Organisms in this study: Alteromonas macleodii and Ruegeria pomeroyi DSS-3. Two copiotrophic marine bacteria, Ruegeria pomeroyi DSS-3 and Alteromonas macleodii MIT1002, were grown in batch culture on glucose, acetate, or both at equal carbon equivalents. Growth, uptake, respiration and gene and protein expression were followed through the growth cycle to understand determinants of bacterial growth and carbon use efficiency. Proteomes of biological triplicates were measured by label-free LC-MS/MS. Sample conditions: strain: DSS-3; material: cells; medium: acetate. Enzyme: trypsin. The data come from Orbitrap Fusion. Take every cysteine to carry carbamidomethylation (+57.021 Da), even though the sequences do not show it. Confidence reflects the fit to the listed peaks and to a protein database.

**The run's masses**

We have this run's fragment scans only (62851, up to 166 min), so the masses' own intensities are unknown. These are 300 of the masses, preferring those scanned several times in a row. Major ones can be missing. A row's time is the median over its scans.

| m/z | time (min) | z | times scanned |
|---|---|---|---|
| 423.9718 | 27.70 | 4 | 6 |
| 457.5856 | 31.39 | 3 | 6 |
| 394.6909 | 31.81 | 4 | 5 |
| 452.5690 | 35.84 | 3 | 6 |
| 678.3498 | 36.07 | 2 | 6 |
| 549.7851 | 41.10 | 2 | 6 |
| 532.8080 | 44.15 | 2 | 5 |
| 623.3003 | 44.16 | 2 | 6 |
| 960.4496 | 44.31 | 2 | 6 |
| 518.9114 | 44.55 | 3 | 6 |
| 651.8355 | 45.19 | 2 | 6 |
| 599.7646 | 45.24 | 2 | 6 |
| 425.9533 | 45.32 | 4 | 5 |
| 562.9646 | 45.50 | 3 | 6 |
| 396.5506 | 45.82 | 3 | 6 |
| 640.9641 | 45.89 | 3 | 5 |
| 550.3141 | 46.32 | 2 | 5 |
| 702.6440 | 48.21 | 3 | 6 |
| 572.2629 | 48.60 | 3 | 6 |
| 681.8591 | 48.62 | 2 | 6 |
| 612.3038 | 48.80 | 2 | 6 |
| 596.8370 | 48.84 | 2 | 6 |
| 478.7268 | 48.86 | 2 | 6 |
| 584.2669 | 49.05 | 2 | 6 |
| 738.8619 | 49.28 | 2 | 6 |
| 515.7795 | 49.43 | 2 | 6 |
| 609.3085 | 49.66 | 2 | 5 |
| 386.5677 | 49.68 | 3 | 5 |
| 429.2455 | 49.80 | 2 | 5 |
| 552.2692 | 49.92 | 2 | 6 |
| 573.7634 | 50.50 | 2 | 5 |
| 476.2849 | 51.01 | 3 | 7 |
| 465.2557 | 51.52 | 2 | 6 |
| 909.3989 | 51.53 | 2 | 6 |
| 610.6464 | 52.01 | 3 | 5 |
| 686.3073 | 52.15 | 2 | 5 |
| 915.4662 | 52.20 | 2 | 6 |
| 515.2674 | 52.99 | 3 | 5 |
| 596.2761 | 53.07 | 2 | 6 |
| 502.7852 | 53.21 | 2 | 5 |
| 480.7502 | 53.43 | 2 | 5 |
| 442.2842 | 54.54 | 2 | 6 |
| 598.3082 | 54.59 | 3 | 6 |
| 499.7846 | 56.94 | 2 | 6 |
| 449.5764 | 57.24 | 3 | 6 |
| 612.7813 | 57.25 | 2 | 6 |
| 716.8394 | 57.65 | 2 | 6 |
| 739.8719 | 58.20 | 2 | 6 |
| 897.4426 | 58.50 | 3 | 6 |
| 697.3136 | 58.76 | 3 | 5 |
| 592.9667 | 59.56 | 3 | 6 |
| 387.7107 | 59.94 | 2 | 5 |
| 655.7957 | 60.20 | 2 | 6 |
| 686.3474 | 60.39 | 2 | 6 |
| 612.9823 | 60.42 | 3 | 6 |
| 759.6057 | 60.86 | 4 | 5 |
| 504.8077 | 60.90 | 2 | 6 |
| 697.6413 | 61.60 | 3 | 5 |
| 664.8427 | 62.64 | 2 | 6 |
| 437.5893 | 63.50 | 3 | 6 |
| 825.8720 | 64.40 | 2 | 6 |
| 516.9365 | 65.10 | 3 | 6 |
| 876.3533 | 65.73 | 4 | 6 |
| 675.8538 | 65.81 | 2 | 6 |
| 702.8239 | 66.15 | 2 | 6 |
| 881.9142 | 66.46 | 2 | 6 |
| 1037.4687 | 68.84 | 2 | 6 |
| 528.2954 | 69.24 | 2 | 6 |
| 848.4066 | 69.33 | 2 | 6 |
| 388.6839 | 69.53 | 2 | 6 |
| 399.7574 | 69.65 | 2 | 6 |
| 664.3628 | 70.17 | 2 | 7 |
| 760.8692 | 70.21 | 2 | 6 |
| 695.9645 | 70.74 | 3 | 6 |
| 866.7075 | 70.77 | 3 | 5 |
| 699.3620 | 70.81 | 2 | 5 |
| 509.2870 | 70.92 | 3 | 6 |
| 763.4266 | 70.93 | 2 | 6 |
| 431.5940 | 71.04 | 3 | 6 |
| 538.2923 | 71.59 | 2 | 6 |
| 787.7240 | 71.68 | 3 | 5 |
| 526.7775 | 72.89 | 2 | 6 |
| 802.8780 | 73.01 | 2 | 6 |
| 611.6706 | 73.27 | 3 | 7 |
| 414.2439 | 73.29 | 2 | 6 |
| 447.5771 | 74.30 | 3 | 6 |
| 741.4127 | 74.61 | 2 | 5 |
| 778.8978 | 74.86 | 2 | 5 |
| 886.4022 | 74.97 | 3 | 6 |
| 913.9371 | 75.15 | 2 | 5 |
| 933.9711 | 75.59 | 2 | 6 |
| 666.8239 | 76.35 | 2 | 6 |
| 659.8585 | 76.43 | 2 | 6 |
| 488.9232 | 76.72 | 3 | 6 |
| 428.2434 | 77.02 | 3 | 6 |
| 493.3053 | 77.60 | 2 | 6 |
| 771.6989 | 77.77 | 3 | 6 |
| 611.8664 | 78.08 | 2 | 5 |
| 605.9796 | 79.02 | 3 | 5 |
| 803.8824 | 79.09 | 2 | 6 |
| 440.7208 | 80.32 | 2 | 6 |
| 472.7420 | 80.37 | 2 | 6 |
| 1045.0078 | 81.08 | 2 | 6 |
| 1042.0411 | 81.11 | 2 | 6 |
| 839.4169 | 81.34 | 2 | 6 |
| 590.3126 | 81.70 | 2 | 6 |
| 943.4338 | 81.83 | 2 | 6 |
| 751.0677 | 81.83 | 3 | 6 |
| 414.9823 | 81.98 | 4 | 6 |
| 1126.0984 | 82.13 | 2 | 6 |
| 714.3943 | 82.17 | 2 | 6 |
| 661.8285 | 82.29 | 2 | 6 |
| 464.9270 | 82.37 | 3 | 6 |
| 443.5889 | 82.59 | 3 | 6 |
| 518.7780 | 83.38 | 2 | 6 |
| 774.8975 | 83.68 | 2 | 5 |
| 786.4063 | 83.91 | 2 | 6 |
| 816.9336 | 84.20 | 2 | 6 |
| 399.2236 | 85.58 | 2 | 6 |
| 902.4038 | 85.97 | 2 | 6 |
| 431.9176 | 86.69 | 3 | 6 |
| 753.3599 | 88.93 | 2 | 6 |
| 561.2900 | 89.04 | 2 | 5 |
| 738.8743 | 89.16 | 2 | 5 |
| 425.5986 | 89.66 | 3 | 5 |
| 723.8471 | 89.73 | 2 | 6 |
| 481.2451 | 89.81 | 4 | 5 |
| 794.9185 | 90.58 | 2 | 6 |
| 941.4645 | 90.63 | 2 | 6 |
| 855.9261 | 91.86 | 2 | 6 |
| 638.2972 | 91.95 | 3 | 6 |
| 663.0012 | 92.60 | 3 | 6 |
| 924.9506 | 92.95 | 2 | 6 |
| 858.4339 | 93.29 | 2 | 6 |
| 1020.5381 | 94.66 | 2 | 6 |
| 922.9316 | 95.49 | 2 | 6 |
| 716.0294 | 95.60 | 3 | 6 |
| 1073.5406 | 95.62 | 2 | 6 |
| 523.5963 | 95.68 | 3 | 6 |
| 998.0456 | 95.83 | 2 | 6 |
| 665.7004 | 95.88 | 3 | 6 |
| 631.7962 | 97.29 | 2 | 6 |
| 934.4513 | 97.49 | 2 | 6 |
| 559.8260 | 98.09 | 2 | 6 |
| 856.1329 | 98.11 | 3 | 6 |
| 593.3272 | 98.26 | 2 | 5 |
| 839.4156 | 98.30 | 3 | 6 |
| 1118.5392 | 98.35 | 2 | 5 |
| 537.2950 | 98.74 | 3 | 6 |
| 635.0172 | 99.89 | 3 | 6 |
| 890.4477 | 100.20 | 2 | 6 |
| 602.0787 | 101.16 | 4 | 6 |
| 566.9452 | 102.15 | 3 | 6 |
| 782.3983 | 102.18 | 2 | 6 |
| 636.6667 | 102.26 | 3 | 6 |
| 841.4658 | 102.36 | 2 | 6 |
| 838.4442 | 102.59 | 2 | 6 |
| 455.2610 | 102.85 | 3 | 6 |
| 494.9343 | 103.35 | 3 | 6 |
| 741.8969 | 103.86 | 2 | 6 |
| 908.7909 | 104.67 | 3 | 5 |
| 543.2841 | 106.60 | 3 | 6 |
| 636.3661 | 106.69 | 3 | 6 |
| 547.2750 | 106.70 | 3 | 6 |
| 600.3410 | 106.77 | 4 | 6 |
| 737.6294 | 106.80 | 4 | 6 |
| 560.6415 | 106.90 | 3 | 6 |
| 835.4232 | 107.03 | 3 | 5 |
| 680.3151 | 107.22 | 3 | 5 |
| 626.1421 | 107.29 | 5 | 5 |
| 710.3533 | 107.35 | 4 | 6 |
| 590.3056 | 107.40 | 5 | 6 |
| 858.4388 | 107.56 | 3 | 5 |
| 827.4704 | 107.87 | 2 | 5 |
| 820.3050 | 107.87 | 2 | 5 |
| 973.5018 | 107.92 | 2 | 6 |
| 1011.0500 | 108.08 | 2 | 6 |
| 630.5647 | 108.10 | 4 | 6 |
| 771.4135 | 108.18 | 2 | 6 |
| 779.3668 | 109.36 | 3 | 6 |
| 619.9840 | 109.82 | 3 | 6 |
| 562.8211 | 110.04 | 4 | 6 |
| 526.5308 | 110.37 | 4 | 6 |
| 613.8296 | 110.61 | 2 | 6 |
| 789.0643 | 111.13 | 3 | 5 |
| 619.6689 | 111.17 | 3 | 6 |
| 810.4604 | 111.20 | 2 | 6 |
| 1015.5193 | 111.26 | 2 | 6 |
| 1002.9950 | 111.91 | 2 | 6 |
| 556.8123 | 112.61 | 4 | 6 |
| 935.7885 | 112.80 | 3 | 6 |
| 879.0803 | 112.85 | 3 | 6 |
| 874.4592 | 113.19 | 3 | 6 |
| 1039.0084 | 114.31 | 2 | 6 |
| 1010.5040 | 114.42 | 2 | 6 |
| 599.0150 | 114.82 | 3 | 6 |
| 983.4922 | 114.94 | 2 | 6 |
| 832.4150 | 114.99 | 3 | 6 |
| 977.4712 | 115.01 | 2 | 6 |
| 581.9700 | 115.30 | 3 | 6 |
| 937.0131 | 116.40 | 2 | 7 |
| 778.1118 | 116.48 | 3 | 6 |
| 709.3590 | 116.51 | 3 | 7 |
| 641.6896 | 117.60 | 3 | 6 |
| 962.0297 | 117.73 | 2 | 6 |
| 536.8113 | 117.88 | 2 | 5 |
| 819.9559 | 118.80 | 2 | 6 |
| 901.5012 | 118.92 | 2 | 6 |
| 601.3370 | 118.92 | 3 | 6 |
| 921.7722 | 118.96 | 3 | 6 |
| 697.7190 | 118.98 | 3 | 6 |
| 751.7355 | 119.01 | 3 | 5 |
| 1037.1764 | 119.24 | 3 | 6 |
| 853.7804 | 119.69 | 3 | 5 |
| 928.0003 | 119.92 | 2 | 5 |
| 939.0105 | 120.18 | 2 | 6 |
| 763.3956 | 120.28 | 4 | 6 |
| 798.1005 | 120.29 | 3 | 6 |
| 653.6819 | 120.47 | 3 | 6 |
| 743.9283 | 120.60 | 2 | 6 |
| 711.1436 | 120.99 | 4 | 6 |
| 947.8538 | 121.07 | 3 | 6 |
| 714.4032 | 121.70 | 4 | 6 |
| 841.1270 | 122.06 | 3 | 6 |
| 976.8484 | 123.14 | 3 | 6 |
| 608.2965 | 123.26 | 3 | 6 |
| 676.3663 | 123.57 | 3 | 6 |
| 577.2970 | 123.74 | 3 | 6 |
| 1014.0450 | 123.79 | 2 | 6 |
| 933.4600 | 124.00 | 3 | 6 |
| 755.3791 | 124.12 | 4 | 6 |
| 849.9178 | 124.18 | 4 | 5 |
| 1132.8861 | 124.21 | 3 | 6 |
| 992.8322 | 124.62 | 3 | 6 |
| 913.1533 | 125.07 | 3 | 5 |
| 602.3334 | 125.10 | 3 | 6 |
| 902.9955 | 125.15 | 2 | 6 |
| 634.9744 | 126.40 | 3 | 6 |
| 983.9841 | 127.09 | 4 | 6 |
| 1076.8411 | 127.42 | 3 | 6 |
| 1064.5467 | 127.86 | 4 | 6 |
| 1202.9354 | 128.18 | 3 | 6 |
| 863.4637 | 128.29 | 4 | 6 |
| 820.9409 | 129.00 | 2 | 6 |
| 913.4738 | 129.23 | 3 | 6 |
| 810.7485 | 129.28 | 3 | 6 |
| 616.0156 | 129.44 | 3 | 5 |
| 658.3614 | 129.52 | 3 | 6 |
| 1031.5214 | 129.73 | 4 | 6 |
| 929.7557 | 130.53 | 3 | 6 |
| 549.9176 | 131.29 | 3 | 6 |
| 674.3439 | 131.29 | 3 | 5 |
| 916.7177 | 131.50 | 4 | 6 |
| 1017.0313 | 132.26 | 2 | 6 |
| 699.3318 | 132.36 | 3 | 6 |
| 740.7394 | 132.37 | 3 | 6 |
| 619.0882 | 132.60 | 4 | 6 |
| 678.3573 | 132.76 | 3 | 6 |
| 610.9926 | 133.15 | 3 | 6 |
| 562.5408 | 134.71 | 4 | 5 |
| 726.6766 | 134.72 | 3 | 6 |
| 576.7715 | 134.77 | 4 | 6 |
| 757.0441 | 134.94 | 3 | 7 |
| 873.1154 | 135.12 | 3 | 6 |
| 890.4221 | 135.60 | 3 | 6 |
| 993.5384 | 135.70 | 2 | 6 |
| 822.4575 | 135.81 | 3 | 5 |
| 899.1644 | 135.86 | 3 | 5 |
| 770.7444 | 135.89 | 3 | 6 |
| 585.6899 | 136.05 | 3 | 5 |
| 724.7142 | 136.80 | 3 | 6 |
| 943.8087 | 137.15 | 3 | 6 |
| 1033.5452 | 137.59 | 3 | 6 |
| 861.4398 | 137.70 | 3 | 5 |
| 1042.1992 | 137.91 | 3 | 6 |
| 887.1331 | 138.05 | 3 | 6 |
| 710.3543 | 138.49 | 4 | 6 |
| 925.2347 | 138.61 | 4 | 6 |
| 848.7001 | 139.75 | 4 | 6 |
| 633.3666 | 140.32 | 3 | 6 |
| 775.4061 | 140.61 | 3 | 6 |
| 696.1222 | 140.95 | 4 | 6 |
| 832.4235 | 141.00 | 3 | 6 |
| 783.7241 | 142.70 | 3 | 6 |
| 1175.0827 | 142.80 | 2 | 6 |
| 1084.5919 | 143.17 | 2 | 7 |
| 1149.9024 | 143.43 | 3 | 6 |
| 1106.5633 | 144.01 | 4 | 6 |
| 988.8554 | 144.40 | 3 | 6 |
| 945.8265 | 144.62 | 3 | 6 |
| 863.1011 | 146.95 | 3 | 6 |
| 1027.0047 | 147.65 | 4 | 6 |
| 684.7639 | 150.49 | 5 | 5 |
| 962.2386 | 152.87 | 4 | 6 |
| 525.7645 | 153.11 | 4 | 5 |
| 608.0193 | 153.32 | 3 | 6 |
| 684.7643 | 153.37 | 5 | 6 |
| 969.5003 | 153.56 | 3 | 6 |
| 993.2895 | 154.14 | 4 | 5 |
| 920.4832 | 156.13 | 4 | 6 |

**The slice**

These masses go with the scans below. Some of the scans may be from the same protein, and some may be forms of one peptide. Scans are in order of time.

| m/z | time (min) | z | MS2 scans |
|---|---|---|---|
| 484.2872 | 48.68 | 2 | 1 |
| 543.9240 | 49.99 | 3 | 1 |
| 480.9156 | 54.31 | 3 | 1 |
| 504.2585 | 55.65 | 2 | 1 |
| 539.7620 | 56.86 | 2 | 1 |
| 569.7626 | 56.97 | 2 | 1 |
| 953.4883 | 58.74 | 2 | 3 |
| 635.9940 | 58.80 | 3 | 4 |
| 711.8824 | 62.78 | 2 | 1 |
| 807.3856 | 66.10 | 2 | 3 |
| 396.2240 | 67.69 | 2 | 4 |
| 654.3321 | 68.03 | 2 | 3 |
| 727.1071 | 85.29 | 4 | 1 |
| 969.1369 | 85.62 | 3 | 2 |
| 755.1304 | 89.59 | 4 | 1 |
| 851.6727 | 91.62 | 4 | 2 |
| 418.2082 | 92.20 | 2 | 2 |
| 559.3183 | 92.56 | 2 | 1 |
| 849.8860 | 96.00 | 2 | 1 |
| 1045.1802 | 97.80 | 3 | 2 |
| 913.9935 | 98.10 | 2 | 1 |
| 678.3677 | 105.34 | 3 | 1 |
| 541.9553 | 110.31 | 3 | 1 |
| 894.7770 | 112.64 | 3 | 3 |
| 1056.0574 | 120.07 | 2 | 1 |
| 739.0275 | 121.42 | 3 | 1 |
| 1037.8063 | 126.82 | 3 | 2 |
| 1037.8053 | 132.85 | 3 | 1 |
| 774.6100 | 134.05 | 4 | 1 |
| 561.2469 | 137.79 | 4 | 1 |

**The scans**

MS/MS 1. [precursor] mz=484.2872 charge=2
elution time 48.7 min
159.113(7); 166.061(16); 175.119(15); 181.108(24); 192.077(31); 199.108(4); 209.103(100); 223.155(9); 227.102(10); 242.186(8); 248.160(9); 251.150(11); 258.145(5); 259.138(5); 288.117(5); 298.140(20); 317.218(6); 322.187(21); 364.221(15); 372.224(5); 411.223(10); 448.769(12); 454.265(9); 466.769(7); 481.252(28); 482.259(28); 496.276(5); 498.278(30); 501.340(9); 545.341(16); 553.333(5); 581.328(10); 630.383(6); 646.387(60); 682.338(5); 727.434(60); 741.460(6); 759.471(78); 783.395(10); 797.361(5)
Leading candidate: AHLTGVLTR
Confidence: 0.99
Peak assignments: 175.119: y1, 545.341: y5, 646.387: y6, 759.471: y7, 448.769: y8(2+), 209.103: b2, 322.187: b3, 259.138: y2-NH3, 372.224: y3-NH3, 741.460: y7-H2O, 181.108: a2, 223.155: internal HL-CO, 251.150: internal HL, 258.145: internal TGV

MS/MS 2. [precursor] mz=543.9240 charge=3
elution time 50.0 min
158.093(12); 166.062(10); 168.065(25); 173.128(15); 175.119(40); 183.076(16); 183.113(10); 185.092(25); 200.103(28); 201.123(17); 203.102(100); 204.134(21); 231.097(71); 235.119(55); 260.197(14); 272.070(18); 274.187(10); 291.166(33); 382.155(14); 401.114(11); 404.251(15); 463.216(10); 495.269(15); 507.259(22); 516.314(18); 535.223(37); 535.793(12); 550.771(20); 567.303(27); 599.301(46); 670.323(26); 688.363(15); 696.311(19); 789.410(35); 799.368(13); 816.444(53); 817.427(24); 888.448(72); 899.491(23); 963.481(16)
Leading candidate: TEMAPHM[Oxidation]PTSEAALK
Confidence: 0.90
Peak assignments: 260.197: y2, 816.444: y8, 963.481: y9, 550.771: y10(2+), 599.301: y11(2+), 231.097: b2, 567.303: y11-CH4SO(2+), 203.102: a2, 382.155: internal PHM[Oxidation]

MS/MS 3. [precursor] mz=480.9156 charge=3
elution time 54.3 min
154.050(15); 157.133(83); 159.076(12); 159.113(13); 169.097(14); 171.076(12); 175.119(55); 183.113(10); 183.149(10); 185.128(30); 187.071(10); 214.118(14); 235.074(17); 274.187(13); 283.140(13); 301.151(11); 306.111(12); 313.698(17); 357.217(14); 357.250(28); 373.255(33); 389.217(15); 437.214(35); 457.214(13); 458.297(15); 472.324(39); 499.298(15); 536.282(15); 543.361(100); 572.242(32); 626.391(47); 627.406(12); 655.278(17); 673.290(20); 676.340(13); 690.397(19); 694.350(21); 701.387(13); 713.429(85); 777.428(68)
Leading candidate: VNSVDADNPATPIK
Confidence: 0.90
Peak assignments: 357.250: y3, 458.297: y4, 626.391: y6, 313.698: y6(2+), 214.118: b2, 301.151: b3, 283.140: b3-H2O
Probable second peptide in the scan: NRADDTAGTVFDR [z=3] - 175.119: y1, 437.214: y3, 457.214: b4, 536.282: y4, 572.242: b5, 673.290: b6, 694.350: y6

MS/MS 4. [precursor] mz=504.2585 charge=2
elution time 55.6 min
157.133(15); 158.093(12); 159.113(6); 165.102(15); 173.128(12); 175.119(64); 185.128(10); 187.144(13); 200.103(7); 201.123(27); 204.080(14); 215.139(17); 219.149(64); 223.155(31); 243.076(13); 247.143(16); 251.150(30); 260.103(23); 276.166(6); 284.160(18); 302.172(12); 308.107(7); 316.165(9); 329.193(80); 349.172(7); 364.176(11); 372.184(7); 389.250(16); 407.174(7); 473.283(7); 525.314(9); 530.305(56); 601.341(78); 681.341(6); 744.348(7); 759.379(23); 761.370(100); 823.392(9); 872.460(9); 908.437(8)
Leading candidate: VFCAGANIR
Confidence: 0.99
Peak assignments: 175.119: y1, 473.283: y4, 530.305: y5, 601.341: y6, 761.370: y7, 908.437: y8, 247.143: b2, 407.174: b3, 158.093: y1-NH3, 744.348: y7-NH3, 219.149: a2, 200.103: internal AGA, 308.107: internal FC

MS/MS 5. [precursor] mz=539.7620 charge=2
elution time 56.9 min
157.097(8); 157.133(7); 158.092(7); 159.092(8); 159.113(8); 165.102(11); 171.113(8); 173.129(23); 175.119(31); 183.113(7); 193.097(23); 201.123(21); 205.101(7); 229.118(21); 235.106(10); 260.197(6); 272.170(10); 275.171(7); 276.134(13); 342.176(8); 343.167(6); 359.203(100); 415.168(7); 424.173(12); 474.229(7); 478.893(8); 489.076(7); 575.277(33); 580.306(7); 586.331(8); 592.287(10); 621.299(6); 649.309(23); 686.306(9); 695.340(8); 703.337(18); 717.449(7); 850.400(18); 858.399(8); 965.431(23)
Leading candidate: IDFQTDPSR
Confidence: 0.99
Peak assignments: 175.119: y1, 359.203: y3, 474.229: y4, 575.277: y5, 703.337: y6, 850.400: y7, 965.431: y8, 229.118: b2, 158.092: y1-NH3, 342.176: y3-NH3, 686.306: y6-NH3, 343.167: y6-H2O(2+), 201.123: a2, 276.134: internal FQ
Probable second peptide in the scan: GYYDYAAGAK [z=2] - 275.171: y3, 580.306: y6, 695.340: y7, 858.399: y8

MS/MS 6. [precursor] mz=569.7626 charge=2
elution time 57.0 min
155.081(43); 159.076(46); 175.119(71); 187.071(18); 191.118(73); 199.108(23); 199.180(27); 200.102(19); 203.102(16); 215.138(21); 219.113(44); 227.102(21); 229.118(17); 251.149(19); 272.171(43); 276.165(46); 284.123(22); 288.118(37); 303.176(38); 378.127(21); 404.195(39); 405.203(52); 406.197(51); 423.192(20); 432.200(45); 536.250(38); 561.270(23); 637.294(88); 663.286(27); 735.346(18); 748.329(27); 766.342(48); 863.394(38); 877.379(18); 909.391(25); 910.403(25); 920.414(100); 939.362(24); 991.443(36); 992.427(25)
Leading candidate: FAGPETMETR
Confidence: 0.99
Peak assignments: 175.119: y1, 276.165: y2, 405.203: y3, 536.250: y4, 637.294: y5, 766.342: y6, 863.394: y7, 432.200: y7(2+), 920.414: y8, 991.443: y9, 219.113: b2, 748.329: y6-H2O, 423.192: y7-H2O(2+), 191.118: a2, 155.081: internal GP, 199.108: internal PE-CO, 227.102: internal PE, 284.123: internal GPE

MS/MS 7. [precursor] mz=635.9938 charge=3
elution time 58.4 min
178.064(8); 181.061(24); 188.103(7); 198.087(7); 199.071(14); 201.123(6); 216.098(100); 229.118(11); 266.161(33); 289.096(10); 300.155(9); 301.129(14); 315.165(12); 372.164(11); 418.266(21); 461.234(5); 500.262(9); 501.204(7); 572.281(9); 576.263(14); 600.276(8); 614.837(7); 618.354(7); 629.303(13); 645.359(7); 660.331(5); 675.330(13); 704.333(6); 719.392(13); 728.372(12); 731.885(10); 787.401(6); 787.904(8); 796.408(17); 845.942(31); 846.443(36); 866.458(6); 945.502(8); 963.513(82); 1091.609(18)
Leading candidate: SQVEAYHKPFTAETGIK
Confidence: 0.99
Peak assignments: 418.266: y4, 719.392: y7, 866.458: y8, 963.513: y9, 1091.609: y10, 614.837: y11(2+), 731.885: y13(2+), 796.408: y14(2+), 845.942: y15(2+), 216.098: b2, 315.165: b3, 201.123: y4-NH3(2+), 945.502: y9-H2O, 787.401: y14-H2O(2+), 198.087: b2-H2O, 199.071: b2-NH3, 188.103: a2, 229.118: internal VE, 266.161: internal HK, 300.155: internal VEA, 301.129: internal YH, 372.164: internal AYH, 500.262: internal AYHK, 787.904: y14-H2O(2+) 13C, 846.443: y15(2+) 13C

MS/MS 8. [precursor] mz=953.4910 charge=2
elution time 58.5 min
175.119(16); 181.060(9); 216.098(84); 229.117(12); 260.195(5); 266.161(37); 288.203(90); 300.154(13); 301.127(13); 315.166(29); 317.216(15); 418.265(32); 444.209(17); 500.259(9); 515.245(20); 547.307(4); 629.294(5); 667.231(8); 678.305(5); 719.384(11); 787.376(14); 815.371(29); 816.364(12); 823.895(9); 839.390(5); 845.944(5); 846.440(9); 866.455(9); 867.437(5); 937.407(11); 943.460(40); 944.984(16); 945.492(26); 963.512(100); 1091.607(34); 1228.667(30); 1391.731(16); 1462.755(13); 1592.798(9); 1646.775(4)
The same neutral mass as scan 7, at another charge and at about the same time. Shared peaks include that scan's b2, b3, y4, y7, y8, y9, y10 and y15(2+).
Leading candidate: SQVEAYHKPFTAETGIK
Confidence: 0.99
Peak assignments: 260.195: y2, 317.216: y3, 418.265: y4, 547.307: y5, 719.384: y7, 866.455: y8, 963.512: y9, 1091.607: y10, 1228.667: y11, 1391.731: y12, 1462.755: y13, 845.944: y15(2+), 216.098: b2, 315.166: b3, 444.209: b4, 515.245: b5, 678.305: b6, 815.371: b7, 943.460: b8, 1646.775: b15, 823.895: b15(2+), 945.492: y9-H2O, 787.376: a7, 944.984: p-NH3(2+), 229.117: internal VE, 266.161: internal HK, 300.154: internal VEA, 301.127: internal YH, 500.259: internal AYHK, 846.440: y15(2+) 13C

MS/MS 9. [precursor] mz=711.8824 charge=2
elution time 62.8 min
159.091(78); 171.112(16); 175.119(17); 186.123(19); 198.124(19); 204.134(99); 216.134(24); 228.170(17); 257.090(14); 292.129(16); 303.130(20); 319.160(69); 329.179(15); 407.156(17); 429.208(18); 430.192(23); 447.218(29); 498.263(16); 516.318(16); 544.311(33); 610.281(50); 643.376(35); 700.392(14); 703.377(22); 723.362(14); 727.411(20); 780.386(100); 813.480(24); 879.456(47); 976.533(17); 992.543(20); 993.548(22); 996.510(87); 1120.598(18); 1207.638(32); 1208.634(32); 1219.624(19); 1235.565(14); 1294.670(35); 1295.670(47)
Leading candidate: KSSGALVGLYQDGK
Confidence: 0.99
Peak assignments: 204.134: y2, 319.160: y3, 447.218: y4, 610.281: y5, 723.362: y6, 780.386: y7, 879.456: y8, 992.543: y9, 1120.598: y11, 1207.638: y12, 1294.670: y13, 216.134: b2, 544.311: b6, 643.376: b7, 700.392: b8, 813.480: b9, 1219.624: b12, 186.123: y2-H2O, 429.208: y4-H2O, 430.192: y4-NH3, 198.124: b2-H2O, 171.112: internal GL, 292.129: internal YQ, 303.130: internal SSGA, 329.179: internal SGAL, 407.156: internal YQD, 993.548: y9 13C, 1208.634: y12 13C, 1295.670: y13 13C

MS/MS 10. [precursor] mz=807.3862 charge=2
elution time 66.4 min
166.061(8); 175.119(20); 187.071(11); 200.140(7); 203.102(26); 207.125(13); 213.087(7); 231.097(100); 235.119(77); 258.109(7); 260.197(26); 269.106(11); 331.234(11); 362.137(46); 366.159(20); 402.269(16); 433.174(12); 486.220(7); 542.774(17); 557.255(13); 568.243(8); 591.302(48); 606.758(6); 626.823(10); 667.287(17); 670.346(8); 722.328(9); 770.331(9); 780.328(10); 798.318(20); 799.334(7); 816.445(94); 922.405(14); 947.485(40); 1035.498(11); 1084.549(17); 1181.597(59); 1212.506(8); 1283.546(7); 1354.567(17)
Against scan 2, this peptide measures about 15.99 Da lighter. Recurring here: scan 2's b2, y2 and y8. Moved by the same mass, divided by the ion's charge: that scan's y9 to 947.485, y10(2+) to 542.774, y11(2+) to 591.302.
Leading candidate: TEMAPHMPTSEAALK
Confidence: 0.99
Peak assignments: 260.197: y2, 331.234: y3, 402.269: y4, 816.445: y8, 947.485: y9, 1084.549: y10, 542.774: y10(2+), 1181.597: y11, 591.302: y11(2+), 626.823: y12(2+), 231.097: b2, 362.137: b3, 433.174: b4, 667.287: b6, 798.318: b7, 1212.506: b11, 606.758: b11(2+), 1283.546: b12, 1354.567: b13, 213.087: b2-H2O, 203.102: a2, 770.331: a7, 207.125: internal PH-CO, 235.119: internal PH, 269.106: internal HM, 366.159: internal PHM, 486.220: internal PTSEA, 557.255: internal PTSEAA

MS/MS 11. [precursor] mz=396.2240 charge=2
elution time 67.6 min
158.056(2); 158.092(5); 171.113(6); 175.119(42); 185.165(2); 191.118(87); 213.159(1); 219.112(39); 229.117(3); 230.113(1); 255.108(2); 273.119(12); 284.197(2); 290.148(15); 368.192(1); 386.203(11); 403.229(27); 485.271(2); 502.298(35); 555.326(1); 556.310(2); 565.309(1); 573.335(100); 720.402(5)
Leading candidate: AFAVLDR
Confidence: 0.99
Peak assignments: 175.119: y1, 403.229: y3, 573.335: y5, 720.402: y6, 219.112: b2, 290.148: b3, 502.298: b5, 158.092: y1-NH3, 273.119: y2-NH3, 386.203: y3-NH3, 485.271: y4-NH3, 555.326: y5-H2O, 556.310: y5-NH3, 191.118: a2, 171.113: internal AV, 185.165: internal VL-CO, 213.159: internal VL, 229.117: internal LD, 284.197: internal AVL

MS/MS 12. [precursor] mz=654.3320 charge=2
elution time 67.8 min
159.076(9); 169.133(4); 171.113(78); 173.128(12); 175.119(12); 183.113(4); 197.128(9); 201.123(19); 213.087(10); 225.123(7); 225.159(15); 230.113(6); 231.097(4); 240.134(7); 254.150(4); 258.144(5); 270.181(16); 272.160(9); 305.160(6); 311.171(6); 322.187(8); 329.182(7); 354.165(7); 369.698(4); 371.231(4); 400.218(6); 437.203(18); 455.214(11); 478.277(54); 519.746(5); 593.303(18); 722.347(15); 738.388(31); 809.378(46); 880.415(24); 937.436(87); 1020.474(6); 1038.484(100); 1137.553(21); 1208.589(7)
Leading candidate: VAVTGASEDGVFR
Confidence: 0.99
Peak assignments: 175.119: y1, 322.187: y2, 478.277: y4, 593.303: y5, 722.347: y6, 809.378: y7, 880.415: y8, 937.436: y9, 1038.484: y10, 519.746: y10(2+), 1137.553: y11, 1208.589: y12, 171.113: b2, 270.181: b3, 371.231: b4, 305.160: y2-NH3, 1020.474: y10-H2O, 159.076: internal TG, 173.128: internal VT-CO, 183.113: internal VT-H2O, 201.123: internal VT, 230.113: internal TGA, 240.134: internal VTG-H2O, 254.150: internal AVT-H2O, 258.144: internal VTG, 272.160: internal AVT, 329.182: internal AVTG

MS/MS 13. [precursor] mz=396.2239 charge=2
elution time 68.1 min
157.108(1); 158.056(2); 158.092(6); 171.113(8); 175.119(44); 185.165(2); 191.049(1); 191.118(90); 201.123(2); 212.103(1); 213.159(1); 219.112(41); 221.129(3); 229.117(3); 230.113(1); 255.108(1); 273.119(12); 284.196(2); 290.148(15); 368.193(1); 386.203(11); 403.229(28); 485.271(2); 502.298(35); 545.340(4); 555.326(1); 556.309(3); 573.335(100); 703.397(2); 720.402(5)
The same precursor as scan 11. Recurring here: that scan's b2, b3, b5, y1, y3, y5 and y6.
Leading candidate: AFAVLDR
Confidence: 0.99
Peak assignments: 175.119: y1, 403.229: y3, 573.335: y5, 720.402: y6, 219.112: b2, 290.148: b3, 502.298: b5, 157.108: y1-H2O, 158.092: y1-NH3, 273.119: y2-NH3, 386.203: y3-NH3, 485.271: y4-NH3, 555.326: y5-H2O, 556.309: y5-NH3, 191.118: a2, 171.113: internal AV, 185.165: internal VL-CO, 201.123: internal LD-CO, 213.159: internal VL, 229.117: internal LD, 284.196: internal AVL

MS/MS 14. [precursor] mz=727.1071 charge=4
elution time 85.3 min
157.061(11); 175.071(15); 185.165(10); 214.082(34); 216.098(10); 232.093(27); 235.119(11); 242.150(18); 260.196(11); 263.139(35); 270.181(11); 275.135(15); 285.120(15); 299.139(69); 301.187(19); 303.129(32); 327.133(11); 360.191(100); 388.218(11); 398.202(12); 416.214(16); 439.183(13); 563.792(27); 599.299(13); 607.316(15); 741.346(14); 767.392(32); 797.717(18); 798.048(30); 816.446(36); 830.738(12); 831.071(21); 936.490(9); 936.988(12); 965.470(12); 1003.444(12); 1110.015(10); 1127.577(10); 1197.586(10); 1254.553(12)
Against scan 2, this peptide measures about 1275.65 Da heavier. Recurring here: that scan's y2, y8 and y11(2+).
Leading candidate: SSGALVGLYQDGKTEMAPHM[Oxidation]PTSEAALK
Confidence: 0.90
Peak assignments: 260.196: y2, 816.446: y8, 1197.586: y11, 599.299: y11(2+), 797.717: y22(3+), 830.738: y23(3+), 175.071: b2, 232.093: b3, 303.129: b4, 416.214: b5, 157.061: b2-H2O, 214.082: b3-H2O, 285.120: b4-H2O, 398.202: b5-H2O, 275.135: a4, 388.218: a5, 216.098: internal SGA, 242.150: internal GAL, 270.181: internal LVG, 798.048: y22(3+) 13C, 831.071: y23(3+) 13C

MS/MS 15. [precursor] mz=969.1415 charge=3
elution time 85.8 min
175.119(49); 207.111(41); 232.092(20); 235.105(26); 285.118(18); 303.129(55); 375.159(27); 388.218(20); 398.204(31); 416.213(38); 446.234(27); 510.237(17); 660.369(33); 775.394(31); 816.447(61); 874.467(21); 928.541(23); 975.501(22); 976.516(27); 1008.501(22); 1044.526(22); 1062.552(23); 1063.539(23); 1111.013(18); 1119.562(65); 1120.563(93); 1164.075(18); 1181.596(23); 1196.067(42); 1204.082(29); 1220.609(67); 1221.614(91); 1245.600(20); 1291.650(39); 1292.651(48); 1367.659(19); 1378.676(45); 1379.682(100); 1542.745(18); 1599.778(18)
Same neutral mass as scan 14, in a different charge state and at about the same time. A modification may sit on another residue here, which would move the fragments between the two sites. The peaks in common include scan 14's b3, b4, b5 and y8.
Leading candidate: SSGALVGLYQDGKTEM[Oxidation]APHMPTSEAALK
Confidence: 0.90
Peak assignments: 816.447: y8, 1181.596: y11, 1111.013: y20(2+), 1196.067: y22(2+), 1245.600: y23(2+), 232.092: b3, 303.129: b4, 416.213: b5, 976.516: b10, 1164.075: y22-CH4SO(2+), 285.118: b4-H2O, 398.204: b5-H2O, 388.218: a5

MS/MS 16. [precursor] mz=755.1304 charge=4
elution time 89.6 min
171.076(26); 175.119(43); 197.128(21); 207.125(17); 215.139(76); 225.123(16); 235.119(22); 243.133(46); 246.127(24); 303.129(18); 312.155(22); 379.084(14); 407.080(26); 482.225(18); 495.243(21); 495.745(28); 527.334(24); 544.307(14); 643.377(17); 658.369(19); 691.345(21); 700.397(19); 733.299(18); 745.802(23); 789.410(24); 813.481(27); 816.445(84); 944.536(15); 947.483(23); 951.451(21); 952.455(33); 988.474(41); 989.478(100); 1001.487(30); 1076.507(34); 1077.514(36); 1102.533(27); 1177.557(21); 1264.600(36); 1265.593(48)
Against scan 9, this peptide measures about 1594.74 Da heavier. Shared peaks include that scan's b6, b7, b8 and b9.
Leading candidate: KSSGALVGLYQDGKTEMAPHMPTSEAALK
Confidence: 0.60
Peak assignments: 816.445: y8, 947.483: y9, 544.307: b6, 643.377: b7, 700.397: b8, 813.481: b9

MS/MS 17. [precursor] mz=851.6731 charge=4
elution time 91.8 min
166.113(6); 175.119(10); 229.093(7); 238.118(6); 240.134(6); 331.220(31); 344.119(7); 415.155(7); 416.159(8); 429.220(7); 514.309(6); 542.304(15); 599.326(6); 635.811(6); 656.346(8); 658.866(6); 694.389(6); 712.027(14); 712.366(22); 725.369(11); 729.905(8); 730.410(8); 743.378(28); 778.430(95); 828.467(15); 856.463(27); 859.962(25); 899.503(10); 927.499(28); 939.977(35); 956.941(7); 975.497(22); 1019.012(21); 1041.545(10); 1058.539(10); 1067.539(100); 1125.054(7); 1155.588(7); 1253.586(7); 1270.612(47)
Leading candidate: NRGTIGGSLANNDPSACYPAAALGSGATIVTDRR
Confidence: 0.99
Peak assignments: 175.119: y1, 331.220: y2, 166.113: y2(2+), 658.866: y13(2+), 694.389: y14(2+), 729.905: y15(2+), 778.430: y16(2+), 859.962: y17(2+), 939.977: y18(2+), 975.497: y19(2+), 1019.012: y20(2+), 1067.539: y21(2+), 712.027: y21(3+), 1125.054: y22(2+), 429.220: b4, 542.304: b5, 599.326: b6, 656.346: b7, 743.378: b8, 856.463: b9, 927.499: b10, 1041.545: b11, 1155.588: b12, 1270.612: b13, 635.811: b13(2+), 725.369: b8-H2O, 1253.586: b13-NH3, 514.309: a5, 828.467: a9, 899.503: a10, 229.093: internal NN, 240.134: internal PAA, 344.119: internal NND, 415.155: internal ANND, 416.159: internal PSAC, 712.366: y21(3+) 13C, 730.410: y15(2+) 13C

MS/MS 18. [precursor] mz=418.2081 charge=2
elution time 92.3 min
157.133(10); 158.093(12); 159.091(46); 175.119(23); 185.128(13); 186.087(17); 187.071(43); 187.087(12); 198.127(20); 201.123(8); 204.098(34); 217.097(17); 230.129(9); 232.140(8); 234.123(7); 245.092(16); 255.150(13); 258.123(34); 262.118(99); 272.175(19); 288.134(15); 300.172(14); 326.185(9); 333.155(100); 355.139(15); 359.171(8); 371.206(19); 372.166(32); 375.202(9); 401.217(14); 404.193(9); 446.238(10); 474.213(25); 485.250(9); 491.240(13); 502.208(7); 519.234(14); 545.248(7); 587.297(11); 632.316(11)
Leading candidate: FNAWLAN
Confidence: 0.98
Peak assignments: 204.098: y2, 262.118: b2, 333.155: b3, 519.234: b4, 632.316: b5, 186.087: y2-H2O, 187.071: y2-NH3, 485.250: y4-H2O, 245.092: b2-NH3, 502.208: b4-NH3, 234.123: a2, 491.240: a4, 157.133: internal LA-CO, 185.128: internal LA, 230.129: internal AW-CO, 258.123: internal AW, 272.175: internal WL-CO, 300.172: internal WL, 371.206: internal AWL, 372.166: internal NAW, 159.091: immonium W

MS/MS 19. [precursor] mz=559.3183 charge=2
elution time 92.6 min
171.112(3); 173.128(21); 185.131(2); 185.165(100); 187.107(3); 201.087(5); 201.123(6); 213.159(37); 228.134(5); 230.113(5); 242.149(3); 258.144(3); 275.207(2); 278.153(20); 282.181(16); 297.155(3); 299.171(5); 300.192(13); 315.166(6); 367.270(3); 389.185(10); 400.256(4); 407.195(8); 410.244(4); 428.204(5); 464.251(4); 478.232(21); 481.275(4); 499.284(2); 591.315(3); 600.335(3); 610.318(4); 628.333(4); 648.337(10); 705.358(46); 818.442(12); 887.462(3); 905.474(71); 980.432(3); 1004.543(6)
Leading candidate: LVSLGGIAEMK
Confidence: 0.99
Peak assignments: 278.153: y2, 407.195: y3, 478.232: y4, 591.315: y5, 648.337: y6, 705.358: y7, 818.442: y8, 905.474: y9, 1004.543: y10, 213.159: b2, 300.192: b3, 389.185: y3-H2O, 887.462: y9-H2O, 282.181: b3-H2O, 185.165: a2, 171.112: internal LG, 173.128: internal SL-CO, 187.107: internal VS, 201.087: internal AE, 201.123: internal SL, 228.134: internal LGG, 242.149: internal GIA, 258.144: internal SLG, 299.171: internal GGIA, 315.166: internal SLGG

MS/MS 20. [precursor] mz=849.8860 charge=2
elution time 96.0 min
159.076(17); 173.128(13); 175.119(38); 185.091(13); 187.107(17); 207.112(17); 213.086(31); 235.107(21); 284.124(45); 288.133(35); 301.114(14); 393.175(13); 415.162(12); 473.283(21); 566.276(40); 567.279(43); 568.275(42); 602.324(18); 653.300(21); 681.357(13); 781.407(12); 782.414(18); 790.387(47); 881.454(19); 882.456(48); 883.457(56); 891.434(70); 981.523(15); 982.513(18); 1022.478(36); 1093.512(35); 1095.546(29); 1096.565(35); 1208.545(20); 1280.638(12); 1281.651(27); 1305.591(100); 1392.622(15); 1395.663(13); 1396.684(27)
Leading candidate: ASFSPDAMTGMEANLR selected as M+1
Confidence: 0.99
Peak assignments: 175.119: y1, 473.283: y4, 602.324: y5, 790.387: y7, 891.434: y8, 1022.478: y9, 1093.512: y10, 1208.545: y11, 1305.591: y12, 653.300: y12(2+), 1392.622: y13, 159.076: b2, 393.175: b4, 288.133: b3-H2O, 185.091: internal SP, 207.112: internal SF-CO, 213.086: internal PD, 235.107: internal SF, 284.124: internal PDA, 415.162: internal PDAM

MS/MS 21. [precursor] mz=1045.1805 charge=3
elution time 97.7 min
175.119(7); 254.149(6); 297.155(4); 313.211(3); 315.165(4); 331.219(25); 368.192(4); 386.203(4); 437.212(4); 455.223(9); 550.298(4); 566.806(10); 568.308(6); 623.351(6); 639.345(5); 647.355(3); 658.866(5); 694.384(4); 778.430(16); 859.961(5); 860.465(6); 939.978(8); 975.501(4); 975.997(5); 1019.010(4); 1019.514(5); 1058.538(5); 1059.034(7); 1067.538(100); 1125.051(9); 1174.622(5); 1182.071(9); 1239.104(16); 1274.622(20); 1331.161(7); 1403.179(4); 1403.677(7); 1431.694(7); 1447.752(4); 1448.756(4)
Against scan 17, this peptide measures about 270.14 Da lighter. Shared peaks include that scan's y14(2+), y16(2+), y17(2+), y18(2+), y19(2+), y20(2+), y21(2+) and y22(2+). Moved by the same mass: that scan's b7 to 386.203 (b5 here).
Leading candidate: GTIGGSLANNDPSACYPAAALGSGATIVTDRR
Confidence: 0.99
Peak assignments: 175.119: y1, 331.219: y2, 566.806: y11(2+), 623.351: y12(2+), 658.866: y13(2+), 694.384: y14(2+), 778.430: y16(2+), 859.961: y17(2+), 939.978: y18(2+), 975.501: y19(2+), 1019.010: y20(2+), 1067.538: y21(2+), 1125.051: y22(2+), 1182.071: y23(2+), 1239.104: y24(2+), 1274.622: y25(2+), 1331.161: y26(2+), 1403.179: y28(2+), 1431.694: y29(2+), 386.203: b5, 313.211: y2-H2O, 1059.034: y21-NH3(2+), 254.149: b3-H2O, 368.192: b5-H2O, 455.223: b6-H2O, 568.308: b7-H2O, 639.345: b8-H2O, 315.165: internal IGGS, 860.465: y17(2+) 13C, 975.997: y19(2+) 13C, 1019.514: y20(2+) 13C, 1403.677: y28(2+) 13C

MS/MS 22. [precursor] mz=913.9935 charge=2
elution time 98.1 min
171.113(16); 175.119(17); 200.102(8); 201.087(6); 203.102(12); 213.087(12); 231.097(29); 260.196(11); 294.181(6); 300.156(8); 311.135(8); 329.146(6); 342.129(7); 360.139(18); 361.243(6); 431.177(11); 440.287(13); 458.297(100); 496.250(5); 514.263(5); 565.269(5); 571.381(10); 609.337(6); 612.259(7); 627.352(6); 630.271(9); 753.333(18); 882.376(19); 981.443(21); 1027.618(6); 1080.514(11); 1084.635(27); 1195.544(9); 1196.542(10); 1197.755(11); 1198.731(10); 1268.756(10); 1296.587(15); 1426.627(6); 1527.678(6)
Leading candidate: TEEAQALGGGQTLIPTLK
Confidence: 0.99
Peak assignments: 260.196: y2, 361.243: y3, 458.297: y4, 571.381: y5, 1027.618: y10, 1084.635: y11, 1268.756: y13, 231.097: b2, 360.139: b3, 431.177: b4, 630.271: b6, 440.287: y4-H2O, 213.087: b2-H2O, 342.129: b3-H2O, 612.259: b6-H2O, 203.102: a2, 200.102: internal AQ, 201.087: internal EA, 311.135: internal EAQ-H2O, 329.146: internal EAQ
Probable second peptide in the scan: GLETETDVVEGMQFDR [z=2] - 171.113: b2, 175.119: y1, 300.156: b3, 565.269: y4, 753.333: y6, 882.376: y7, 981.443: y8, 1080.514: y9, 1195.544: y10, 1296.587: y11

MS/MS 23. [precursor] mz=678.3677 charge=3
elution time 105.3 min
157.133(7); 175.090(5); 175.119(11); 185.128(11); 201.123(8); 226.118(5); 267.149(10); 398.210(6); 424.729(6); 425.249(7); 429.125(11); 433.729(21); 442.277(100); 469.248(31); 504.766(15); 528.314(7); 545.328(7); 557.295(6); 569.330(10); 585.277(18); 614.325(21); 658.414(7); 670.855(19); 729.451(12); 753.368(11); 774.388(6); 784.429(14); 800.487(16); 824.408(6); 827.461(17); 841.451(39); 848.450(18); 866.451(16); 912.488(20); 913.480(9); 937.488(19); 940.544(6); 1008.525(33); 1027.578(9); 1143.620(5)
Leading candidate: AAAAHYPALAALAGGIGDPAVR
Confidence: 0.99
Peak assignments: 175.119: y1, 442.277: y4, 614.325: y6, 784.429: y8, 841.451: y9, 912.488: y10, 585.277: b6, 753.368: b8, 866.451: b9, 433.729: b9(2+), 937.488: b10, 469.248: b10(2+), 1008.525: b11, 504.766: b11(2+), 425.249: y4-NH3, 157.133: internal AL-CO, 185.128: internal AL

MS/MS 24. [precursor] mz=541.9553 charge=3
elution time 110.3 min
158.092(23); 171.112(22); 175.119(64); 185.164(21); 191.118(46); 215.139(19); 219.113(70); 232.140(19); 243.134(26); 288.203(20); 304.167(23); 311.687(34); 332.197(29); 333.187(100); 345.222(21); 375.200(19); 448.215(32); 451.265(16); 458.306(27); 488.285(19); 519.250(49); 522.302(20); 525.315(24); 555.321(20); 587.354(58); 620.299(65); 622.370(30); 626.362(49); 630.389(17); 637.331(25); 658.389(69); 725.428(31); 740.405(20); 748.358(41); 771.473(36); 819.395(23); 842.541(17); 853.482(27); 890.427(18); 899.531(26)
Leading candidate: FALVGVFAAQTADGTR
Confidence: 0.99
Peak assignments: 175.119: y1, 333.187: y3, 448.215: y4, 519.250: y5, 620.299: y6, 748.358: y7, 819.395: y8, 890.427: y9, 219.113: b2, 332.197: b3, 488.285: b5, 587.354: b6, 158.092: y1-NH3, 191.118: a2, 304.167: internal GVF, 375.200: internal GVFA
Probable second peptide in the scan: KGAALNAVQIAELLGR [z=3] - 232.140: y2, 345.222: y3, 458.306: y4, 555.321: b6, 626.362: b7, 658.389: y6, 725.428: b8, 771.473: y7, 853.482: b9, 899.531: y8

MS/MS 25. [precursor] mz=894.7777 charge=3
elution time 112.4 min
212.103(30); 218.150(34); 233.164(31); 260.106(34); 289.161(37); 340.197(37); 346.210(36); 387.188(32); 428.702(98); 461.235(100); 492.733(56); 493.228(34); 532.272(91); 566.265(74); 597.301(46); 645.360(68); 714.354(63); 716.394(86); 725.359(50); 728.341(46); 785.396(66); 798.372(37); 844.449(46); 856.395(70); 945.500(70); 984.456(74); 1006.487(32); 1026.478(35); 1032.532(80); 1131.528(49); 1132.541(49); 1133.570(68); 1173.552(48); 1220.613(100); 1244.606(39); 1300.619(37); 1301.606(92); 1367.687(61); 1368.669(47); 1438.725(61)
Leading candidate: GAPNKDAAMQFIAFSTSTQALADQAK
Confidence: 0.99
Peak assignments: 218.150: y2, 346.210: y3, 461.235: y4, 532.272: y5, 645.360: y6, 716.394: y7, 844.449: y8, 945.500: y9, 1032.532: y10, 1133.570: y11, 1220.613: y12, 1367.687: y13, 1438.725: y14, 725.359: b8, 856.395: b9, 428.702: b9(2+), 984.456: b10, 492.733: b10(2+), 1131.528: b11, 566.265: b11(2+), 1244.606: b12, 1006.487: y19-NH3(2+), 212.103: internal PN, 260.106: internal MQ, 340.197: internal PNK, 597.301: internal PNKDAA, 1132.541: b11 13C

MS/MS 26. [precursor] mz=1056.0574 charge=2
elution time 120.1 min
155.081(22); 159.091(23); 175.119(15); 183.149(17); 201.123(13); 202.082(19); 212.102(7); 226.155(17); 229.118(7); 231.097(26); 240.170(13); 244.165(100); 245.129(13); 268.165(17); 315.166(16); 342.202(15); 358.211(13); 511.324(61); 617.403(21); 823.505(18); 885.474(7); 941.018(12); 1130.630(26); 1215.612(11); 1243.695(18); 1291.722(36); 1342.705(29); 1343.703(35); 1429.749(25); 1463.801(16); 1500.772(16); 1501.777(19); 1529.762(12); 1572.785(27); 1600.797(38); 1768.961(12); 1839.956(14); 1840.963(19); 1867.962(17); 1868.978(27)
Leading candidate: no peptide assigned

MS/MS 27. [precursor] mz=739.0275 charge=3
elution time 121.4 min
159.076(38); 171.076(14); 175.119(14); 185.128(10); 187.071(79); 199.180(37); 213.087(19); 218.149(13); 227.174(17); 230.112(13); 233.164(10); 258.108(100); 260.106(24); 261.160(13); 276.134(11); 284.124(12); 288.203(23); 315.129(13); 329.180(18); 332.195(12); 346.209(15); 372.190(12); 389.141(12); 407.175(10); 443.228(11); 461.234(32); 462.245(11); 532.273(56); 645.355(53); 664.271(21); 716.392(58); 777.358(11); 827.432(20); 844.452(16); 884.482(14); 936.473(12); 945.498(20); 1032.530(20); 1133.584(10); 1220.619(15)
Relative to scan 25, the neutral mass is about 467.25 Da lighter. Shared peaks include scan 25's y5, y6, y7, y8, y9, y10, y11 and y12. Moved by the same mass: that scan's b8 to 258.108 (b3 here), b11 to 664.271 (b6 here), b12 to 777.358 (b7 here).
Leading candidate: DAAMQFIAFSTSTQALADQAK
Confidence: 0.99
Peak assignments: 218.149: y2, 346.209: y3, 461.234: y4, 532.273: y5, 645.355: y6, 716.392: y7, 844.452: y8, 945.498: y9, 1032.530: y10, 1133.584: y11, 1220.619: y12, 187.071: b2, 258.108: b3, 664.271: b6, 777.358: b7, 329.180: y3-NH3, 443.228: y4-H2O, 827.432: y8-NH3, 159.076: a2, 230.112: a3, 185.128: internal IA, 233.164: internal FI-CO, 260.106: internal MQ, 261.160: internal FI, 276.134: internal QF, 315.129: internal ADQ, 332.195: internal FIA, 407.175: internal MQF

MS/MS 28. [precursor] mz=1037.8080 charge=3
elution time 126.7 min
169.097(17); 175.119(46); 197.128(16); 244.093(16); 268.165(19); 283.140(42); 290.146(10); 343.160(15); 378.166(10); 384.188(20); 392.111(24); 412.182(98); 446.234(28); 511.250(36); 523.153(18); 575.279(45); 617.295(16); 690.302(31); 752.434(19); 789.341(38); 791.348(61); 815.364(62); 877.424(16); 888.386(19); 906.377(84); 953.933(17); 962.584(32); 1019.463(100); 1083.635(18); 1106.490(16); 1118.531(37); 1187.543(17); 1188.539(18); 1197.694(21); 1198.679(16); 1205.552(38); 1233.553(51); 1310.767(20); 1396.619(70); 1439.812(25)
Leading candidate: ATLEMALM[Oxidation]GDGVPANEVYDVLDTDEGVDR
Confidence: 0.95
Peak assignments: 175.119: y1, 290.146: y2, 446.234: y4, 575.279: y5, 690.302: y6, 791.348: y7, 906.377: y8, 1019.463: y9, 1118.531: y10, 1233.553: y11, 1396.619: y12, 953.933: y17(2+), 617.295: b6, 1106.490: b11, 1205.552: b12, 268.165: b3-H2O, 1187.543: b12-H2O, 169.097: internal PA, 197.128: internal VP, 244.093: internal NE, 283.140: internal PAN, 343.160: internal NEV, 378.166: internal VYD, 412.182: internal PANE, 511.250: internal PANEV, 1188.539: b12-H2O 13C

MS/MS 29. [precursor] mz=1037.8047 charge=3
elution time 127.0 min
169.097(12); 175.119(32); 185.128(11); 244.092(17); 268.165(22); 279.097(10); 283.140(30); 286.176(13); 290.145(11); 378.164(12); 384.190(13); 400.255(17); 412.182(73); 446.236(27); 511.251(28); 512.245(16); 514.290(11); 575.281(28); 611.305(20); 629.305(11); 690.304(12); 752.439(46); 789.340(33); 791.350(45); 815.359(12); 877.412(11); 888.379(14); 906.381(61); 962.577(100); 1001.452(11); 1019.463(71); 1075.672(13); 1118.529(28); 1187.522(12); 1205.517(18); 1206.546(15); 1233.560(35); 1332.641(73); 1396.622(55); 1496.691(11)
Leading candidate: ATLEM[Oxidation]ALMGDGVPANEVYDVLDTDEGVDR
Confidence: 0.45
Alternative assignments: ATLEMALM[Oxidation]GDGVPANEVYDVLDTDEGVDR (0.40)
Same sequence; the site is what is uncertain.
Peak assignments, assuming the first: 175.119: y1, 290.145: y2, 446.236: y4, 575.281: y5, 690.304: y6, 791.350: y7, 906.381: y8, 1019.463: y9, 1118.529: y10, 1233.560: y11, 1396.622: y12, 286.176: b3, 877.412: b8, 1001.452: y9-H2O, 268.165: b3-H2O, 169.097: internal PA, 185.128: internal AL, 244.092: internal NE, 279.097: internal YD, 283.140: internal PAN, 378.164: internal VYD, 412.182: internal PANE, 511.251: internal PANEV

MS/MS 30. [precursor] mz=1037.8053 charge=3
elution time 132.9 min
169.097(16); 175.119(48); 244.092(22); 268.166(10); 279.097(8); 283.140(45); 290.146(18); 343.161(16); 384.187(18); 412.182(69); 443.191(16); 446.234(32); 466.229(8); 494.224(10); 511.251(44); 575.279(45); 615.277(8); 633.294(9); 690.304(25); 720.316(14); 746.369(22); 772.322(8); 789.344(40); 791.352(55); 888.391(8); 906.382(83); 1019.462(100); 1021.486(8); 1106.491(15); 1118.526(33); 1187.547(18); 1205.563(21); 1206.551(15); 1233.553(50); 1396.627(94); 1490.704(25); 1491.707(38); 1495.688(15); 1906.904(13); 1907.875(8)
The same precursor as scan 28, but 6 min later. A modification may sit on another residue here, which would move the fragments between the two sites. The peaks in common include that scan's y5, y6, y7, y8, y9, y10, y11 and y12.
Leading candidate: ATLEM[Oxidation]ALMGDGVPANEVYDVLDTDEGVDR
Confidence: 0.99
Peak assignments: 175.119: y1, 290.146: y2, 446.234: y4, 575.279: y5, 690.304: y6, 791.352: y7, 906.382: y8, 1019.462: y9, 1118.526: y10, 1233.553: y11, 1396.627: y12, 1495.688: y13, 1906.904: y17, 633.294: b6, 746.369: b7, 1106.491: b11, 1205.563: b12, 268.166: b3-H2O, 615.277: b6-H2O, 1187.547: b12-H2O, 169.097: internal PA, 244.092: internal NE, 279.097: internal YD, 283.140: internal PAN, 343.161: internal NEV, 412.182: internal PANE, 511.251: internal PANEV

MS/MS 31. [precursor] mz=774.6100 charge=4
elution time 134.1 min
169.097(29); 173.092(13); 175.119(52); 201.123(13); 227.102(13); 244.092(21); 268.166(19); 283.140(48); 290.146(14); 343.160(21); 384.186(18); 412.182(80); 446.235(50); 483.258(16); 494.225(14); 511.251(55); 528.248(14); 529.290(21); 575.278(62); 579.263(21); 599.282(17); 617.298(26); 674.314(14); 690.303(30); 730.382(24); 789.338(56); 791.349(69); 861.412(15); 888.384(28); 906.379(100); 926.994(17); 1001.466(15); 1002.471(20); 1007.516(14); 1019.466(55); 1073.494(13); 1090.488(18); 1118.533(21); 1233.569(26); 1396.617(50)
Relative to scan 30, the neutral mass is about 15.98 Da lighter. Recurring here: that scan's y5, y6, y7, y8, y9, y10, y11 and y12. Shifted by that mass: scan 30's b6 to 617.298, b7 to 730.382, b11 to 1090.488.
Leading candidate: ATLEMALMGDGVPANEVYDVLDTDEGVDR
Confidence: 0.99
Peak assignments: 175.119: y1, 290.146: y2, 446.235: y4, 575.278: y5, 690.303: y6, 791.349: y7, 906.379: y8, 1019.466: y9, 1118.533: y10, 1233.569: y11, 1396.617: y12, 173.092: b2, 617.298: b6, 730.382: b7, 861.412: b8, 1090.488: b11, 268.166: b3-H2O, 528.248: b5-H2O, 599.282: b6-H2O, 169.097: internal PA, 244.092: internal NE, 283.140: internal PAN, 343.160: internal NEV, 412.182: internal PANE, 511.251: internal PANEV, 674.314: internal PANEVY

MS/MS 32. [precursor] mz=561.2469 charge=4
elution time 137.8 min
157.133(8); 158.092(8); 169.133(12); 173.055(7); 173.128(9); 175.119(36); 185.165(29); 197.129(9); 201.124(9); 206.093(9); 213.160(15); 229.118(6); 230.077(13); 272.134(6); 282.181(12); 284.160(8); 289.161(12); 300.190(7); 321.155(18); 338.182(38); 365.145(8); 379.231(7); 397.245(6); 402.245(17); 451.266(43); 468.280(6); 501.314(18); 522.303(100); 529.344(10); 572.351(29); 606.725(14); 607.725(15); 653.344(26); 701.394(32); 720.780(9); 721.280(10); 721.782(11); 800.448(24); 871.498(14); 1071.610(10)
Leading candidate: no confident match
Part of the spectrum fits: LVSIPVSLAVEAVLNR [z=3] - 175.119: y1, 213.160: b2, 289.161: y2, 300.190: b3, 402.245: y3, 501.314: y4, 572.351: y5, 701.394: y6, 871.498: y8, 1071.610: y10

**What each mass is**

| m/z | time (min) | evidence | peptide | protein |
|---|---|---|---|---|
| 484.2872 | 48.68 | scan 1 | AHLTGVLTR | Carbon monoxide dehydrogenase, medium subunit, putative (Q5LT94) |
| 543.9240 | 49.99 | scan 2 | TEMAPHM[Oxidation]PTSEAALK | Polyamine ABC trasnporter, periplasmic polyamine-binding protein (Q5LMT9) |
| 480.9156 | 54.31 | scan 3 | VNSVDADNPATPIK | Polyamine ABC trasnporter, periplasmic polyamine-binding protein (Q5LMT9) |
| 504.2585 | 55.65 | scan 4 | VFCAGANIR | Enoyl-CoA hydratase/isomerase family protein (Q5LM64) |
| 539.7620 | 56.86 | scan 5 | IDFQTDPSR | Enoyl-CoA hydratase/isomerase family protein (Q5LM64) |
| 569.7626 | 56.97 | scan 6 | FAGPETMETR | Enoyl-CoA hydratase/isomerase family protein (Q5LM64) |
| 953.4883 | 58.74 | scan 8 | SQVEAYHKPFTAETGIK | Polyamine ABC trasnporter, periplasmic polyamine-binding protein (Q5LMT9) |
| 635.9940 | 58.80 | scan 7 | SQVEAYHKPFTAETGIK | Polyamine ABC trasnporter, periplasmic polyamine-binding protein (Q5LMT9) |
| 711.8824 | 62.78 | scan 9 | KSSGALVGLYQDGK | Polyamine ABC trasnporter, periplasmic polyamine-binding protein (Q5LMT9) |
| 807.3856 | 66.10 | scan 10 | TEMAPHMPTSEAALK | Polyamine ABC trasnporter, periplasmic polyamine-binding protein (Q5LMT9) |
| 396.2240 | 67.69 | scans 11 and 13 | AFAVLDR | Polyamine ABC trasnporter, periplasmic polyamine-binding protein (Q5LMT9) |
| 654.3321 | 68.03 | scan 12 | VAVTGASEDGVFR | Carbon monoxide dehydrogenase, medium subunit, putative (Q5LT94) |
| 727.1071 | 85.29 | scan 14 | SSGALVGLYQDGKTEMAPHM[Oxidation]PTSEAALK | Polyamine ABC trasnporter, periplasmic polyamine-binding protein (Q5LMT9) |
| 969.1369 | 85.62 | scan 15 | SSGALVGLYQDGKTEM[Oxidation]APHMPTSEAALK | Polyamine ABC trasnporter, periplasmic polyamine-binding protein (Q5LMT9) |
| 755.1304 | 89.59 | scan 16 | KSSGALVGLYQDGKTEMAPHMPTSEAALK (uncertain) | Polyamine ABC trasnporter, periplasmic polyamine-binding protein (Q5LMT9), if the peptide is right |
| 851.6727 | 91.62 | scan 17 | NRGTIGGSLANNDPSACYPAAALGSGATIVTDRR | Carbon monoxide dehydrogenase, medium subunit, putative (Q5LT94) |
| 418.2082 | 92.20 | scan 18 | FNAWLAN | Polyamine ABC trasnporter, periplasmic polyamine-binding protein (Q5LMT9) |
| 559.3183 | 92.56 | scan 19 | LVSLGGIAEMK | Carbon monoxide dehydrogenase, medium subunit, putative (Q5LT94) |
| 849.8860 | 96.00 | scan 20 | ASFSPDAMTGMEANLR selected as M+1 | Enoyl-CoA hydratase/isomerase family protein (Q5LM64) |
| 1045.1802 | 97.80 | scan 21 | GTIGGSLANNDPSACYPAAALGSGATIVTDRR | Carbon monoxide dehydrogenase, medium subunit, putative (Q5LT94) |
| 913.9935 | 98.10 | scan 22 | TEEAQALGGGQTLIPTLK | Carbon monoxide dehydrogenase, medium subunit, putative (Q5LT94) |
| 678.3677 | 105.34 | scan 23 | AAAAHYPALAALAGGIGDPAVR | Carbon monoxide dehydrogenase, medium subunit, putative (Q5LT94) |
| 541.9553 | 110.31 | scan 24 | FALVGVFAAQTADGTR | Carbon monoxide dehydrogenase, medium subunit, putative (Q5LT94) |
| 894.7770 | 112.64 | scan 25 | GAPNKDAAMQFIAFSTSTQALADQAK | Polyamine ABC trasnporter, periplasmic polyamine-binding protein (Q5LMT9) |
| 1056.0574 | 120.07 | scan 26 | no label | - |
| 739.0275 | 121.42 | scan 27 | DAAMQFIAFSTSTQALADQAK | Polyamine ABC trasnporter, periplasmic polyamine-binding protein (Q5LMT9) |
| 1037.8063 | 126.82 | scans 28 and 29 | ATLEMALM[Oxidation]GDGVPANEVYDVLDTDEGVDR | Polyamine ABC trasnporter, periplasmic polyamine-binding protein (Q5LMT9) |
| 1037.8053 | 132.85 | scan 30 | ATLEM[Oxidation]ALMGDGVPANEVYDVLDTDEGVDR | Polyamine ABC trasnporter, periplasmic polyamine-binding protein (Q5LMT9) |
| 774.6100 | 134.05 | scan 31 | ATLEMALMGDGVPANEVYDVLDTDEGVDR | Polyamine ABC trasnporter, periplasmic polyamine-binding protein (Q5LMT9) |
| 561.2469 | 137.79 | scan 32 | no label | - |

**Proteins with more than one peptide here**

- Scans 1, 12, 17, 19, 21, 22, 23 and 24: 8 peptides of Carbon monoxide dehydrogenase, medium subunit, putative (SPO1520, Q5LT94). These scans cover residues 21-38, 47-57, 81-136, 181-209 and 245-253 of its 260 residues.
- Scans 2, 3, 7, 8, 9, 10, 11, 13, 14, 15, 18, 25, 27, 28, 29, 30 and 31: 10 peptides of Polyamine ABC trasnporter, periplasmic polyamine-binding protein (SPO3473, Q5LMT9). These scans cover residues 36-66, 170-205, 268-293, 302-330 and 351-357 of its 357 residues. Scan 16 may belong here too.
- Scans 4, 5, 6 and 20: 4 peptides of Enoyl-CoA hydratase/isomerase family protein (SPO3700, Q5LM64). These scans cover residues 5-13, 83-91 and 487-512 of its 553 residues.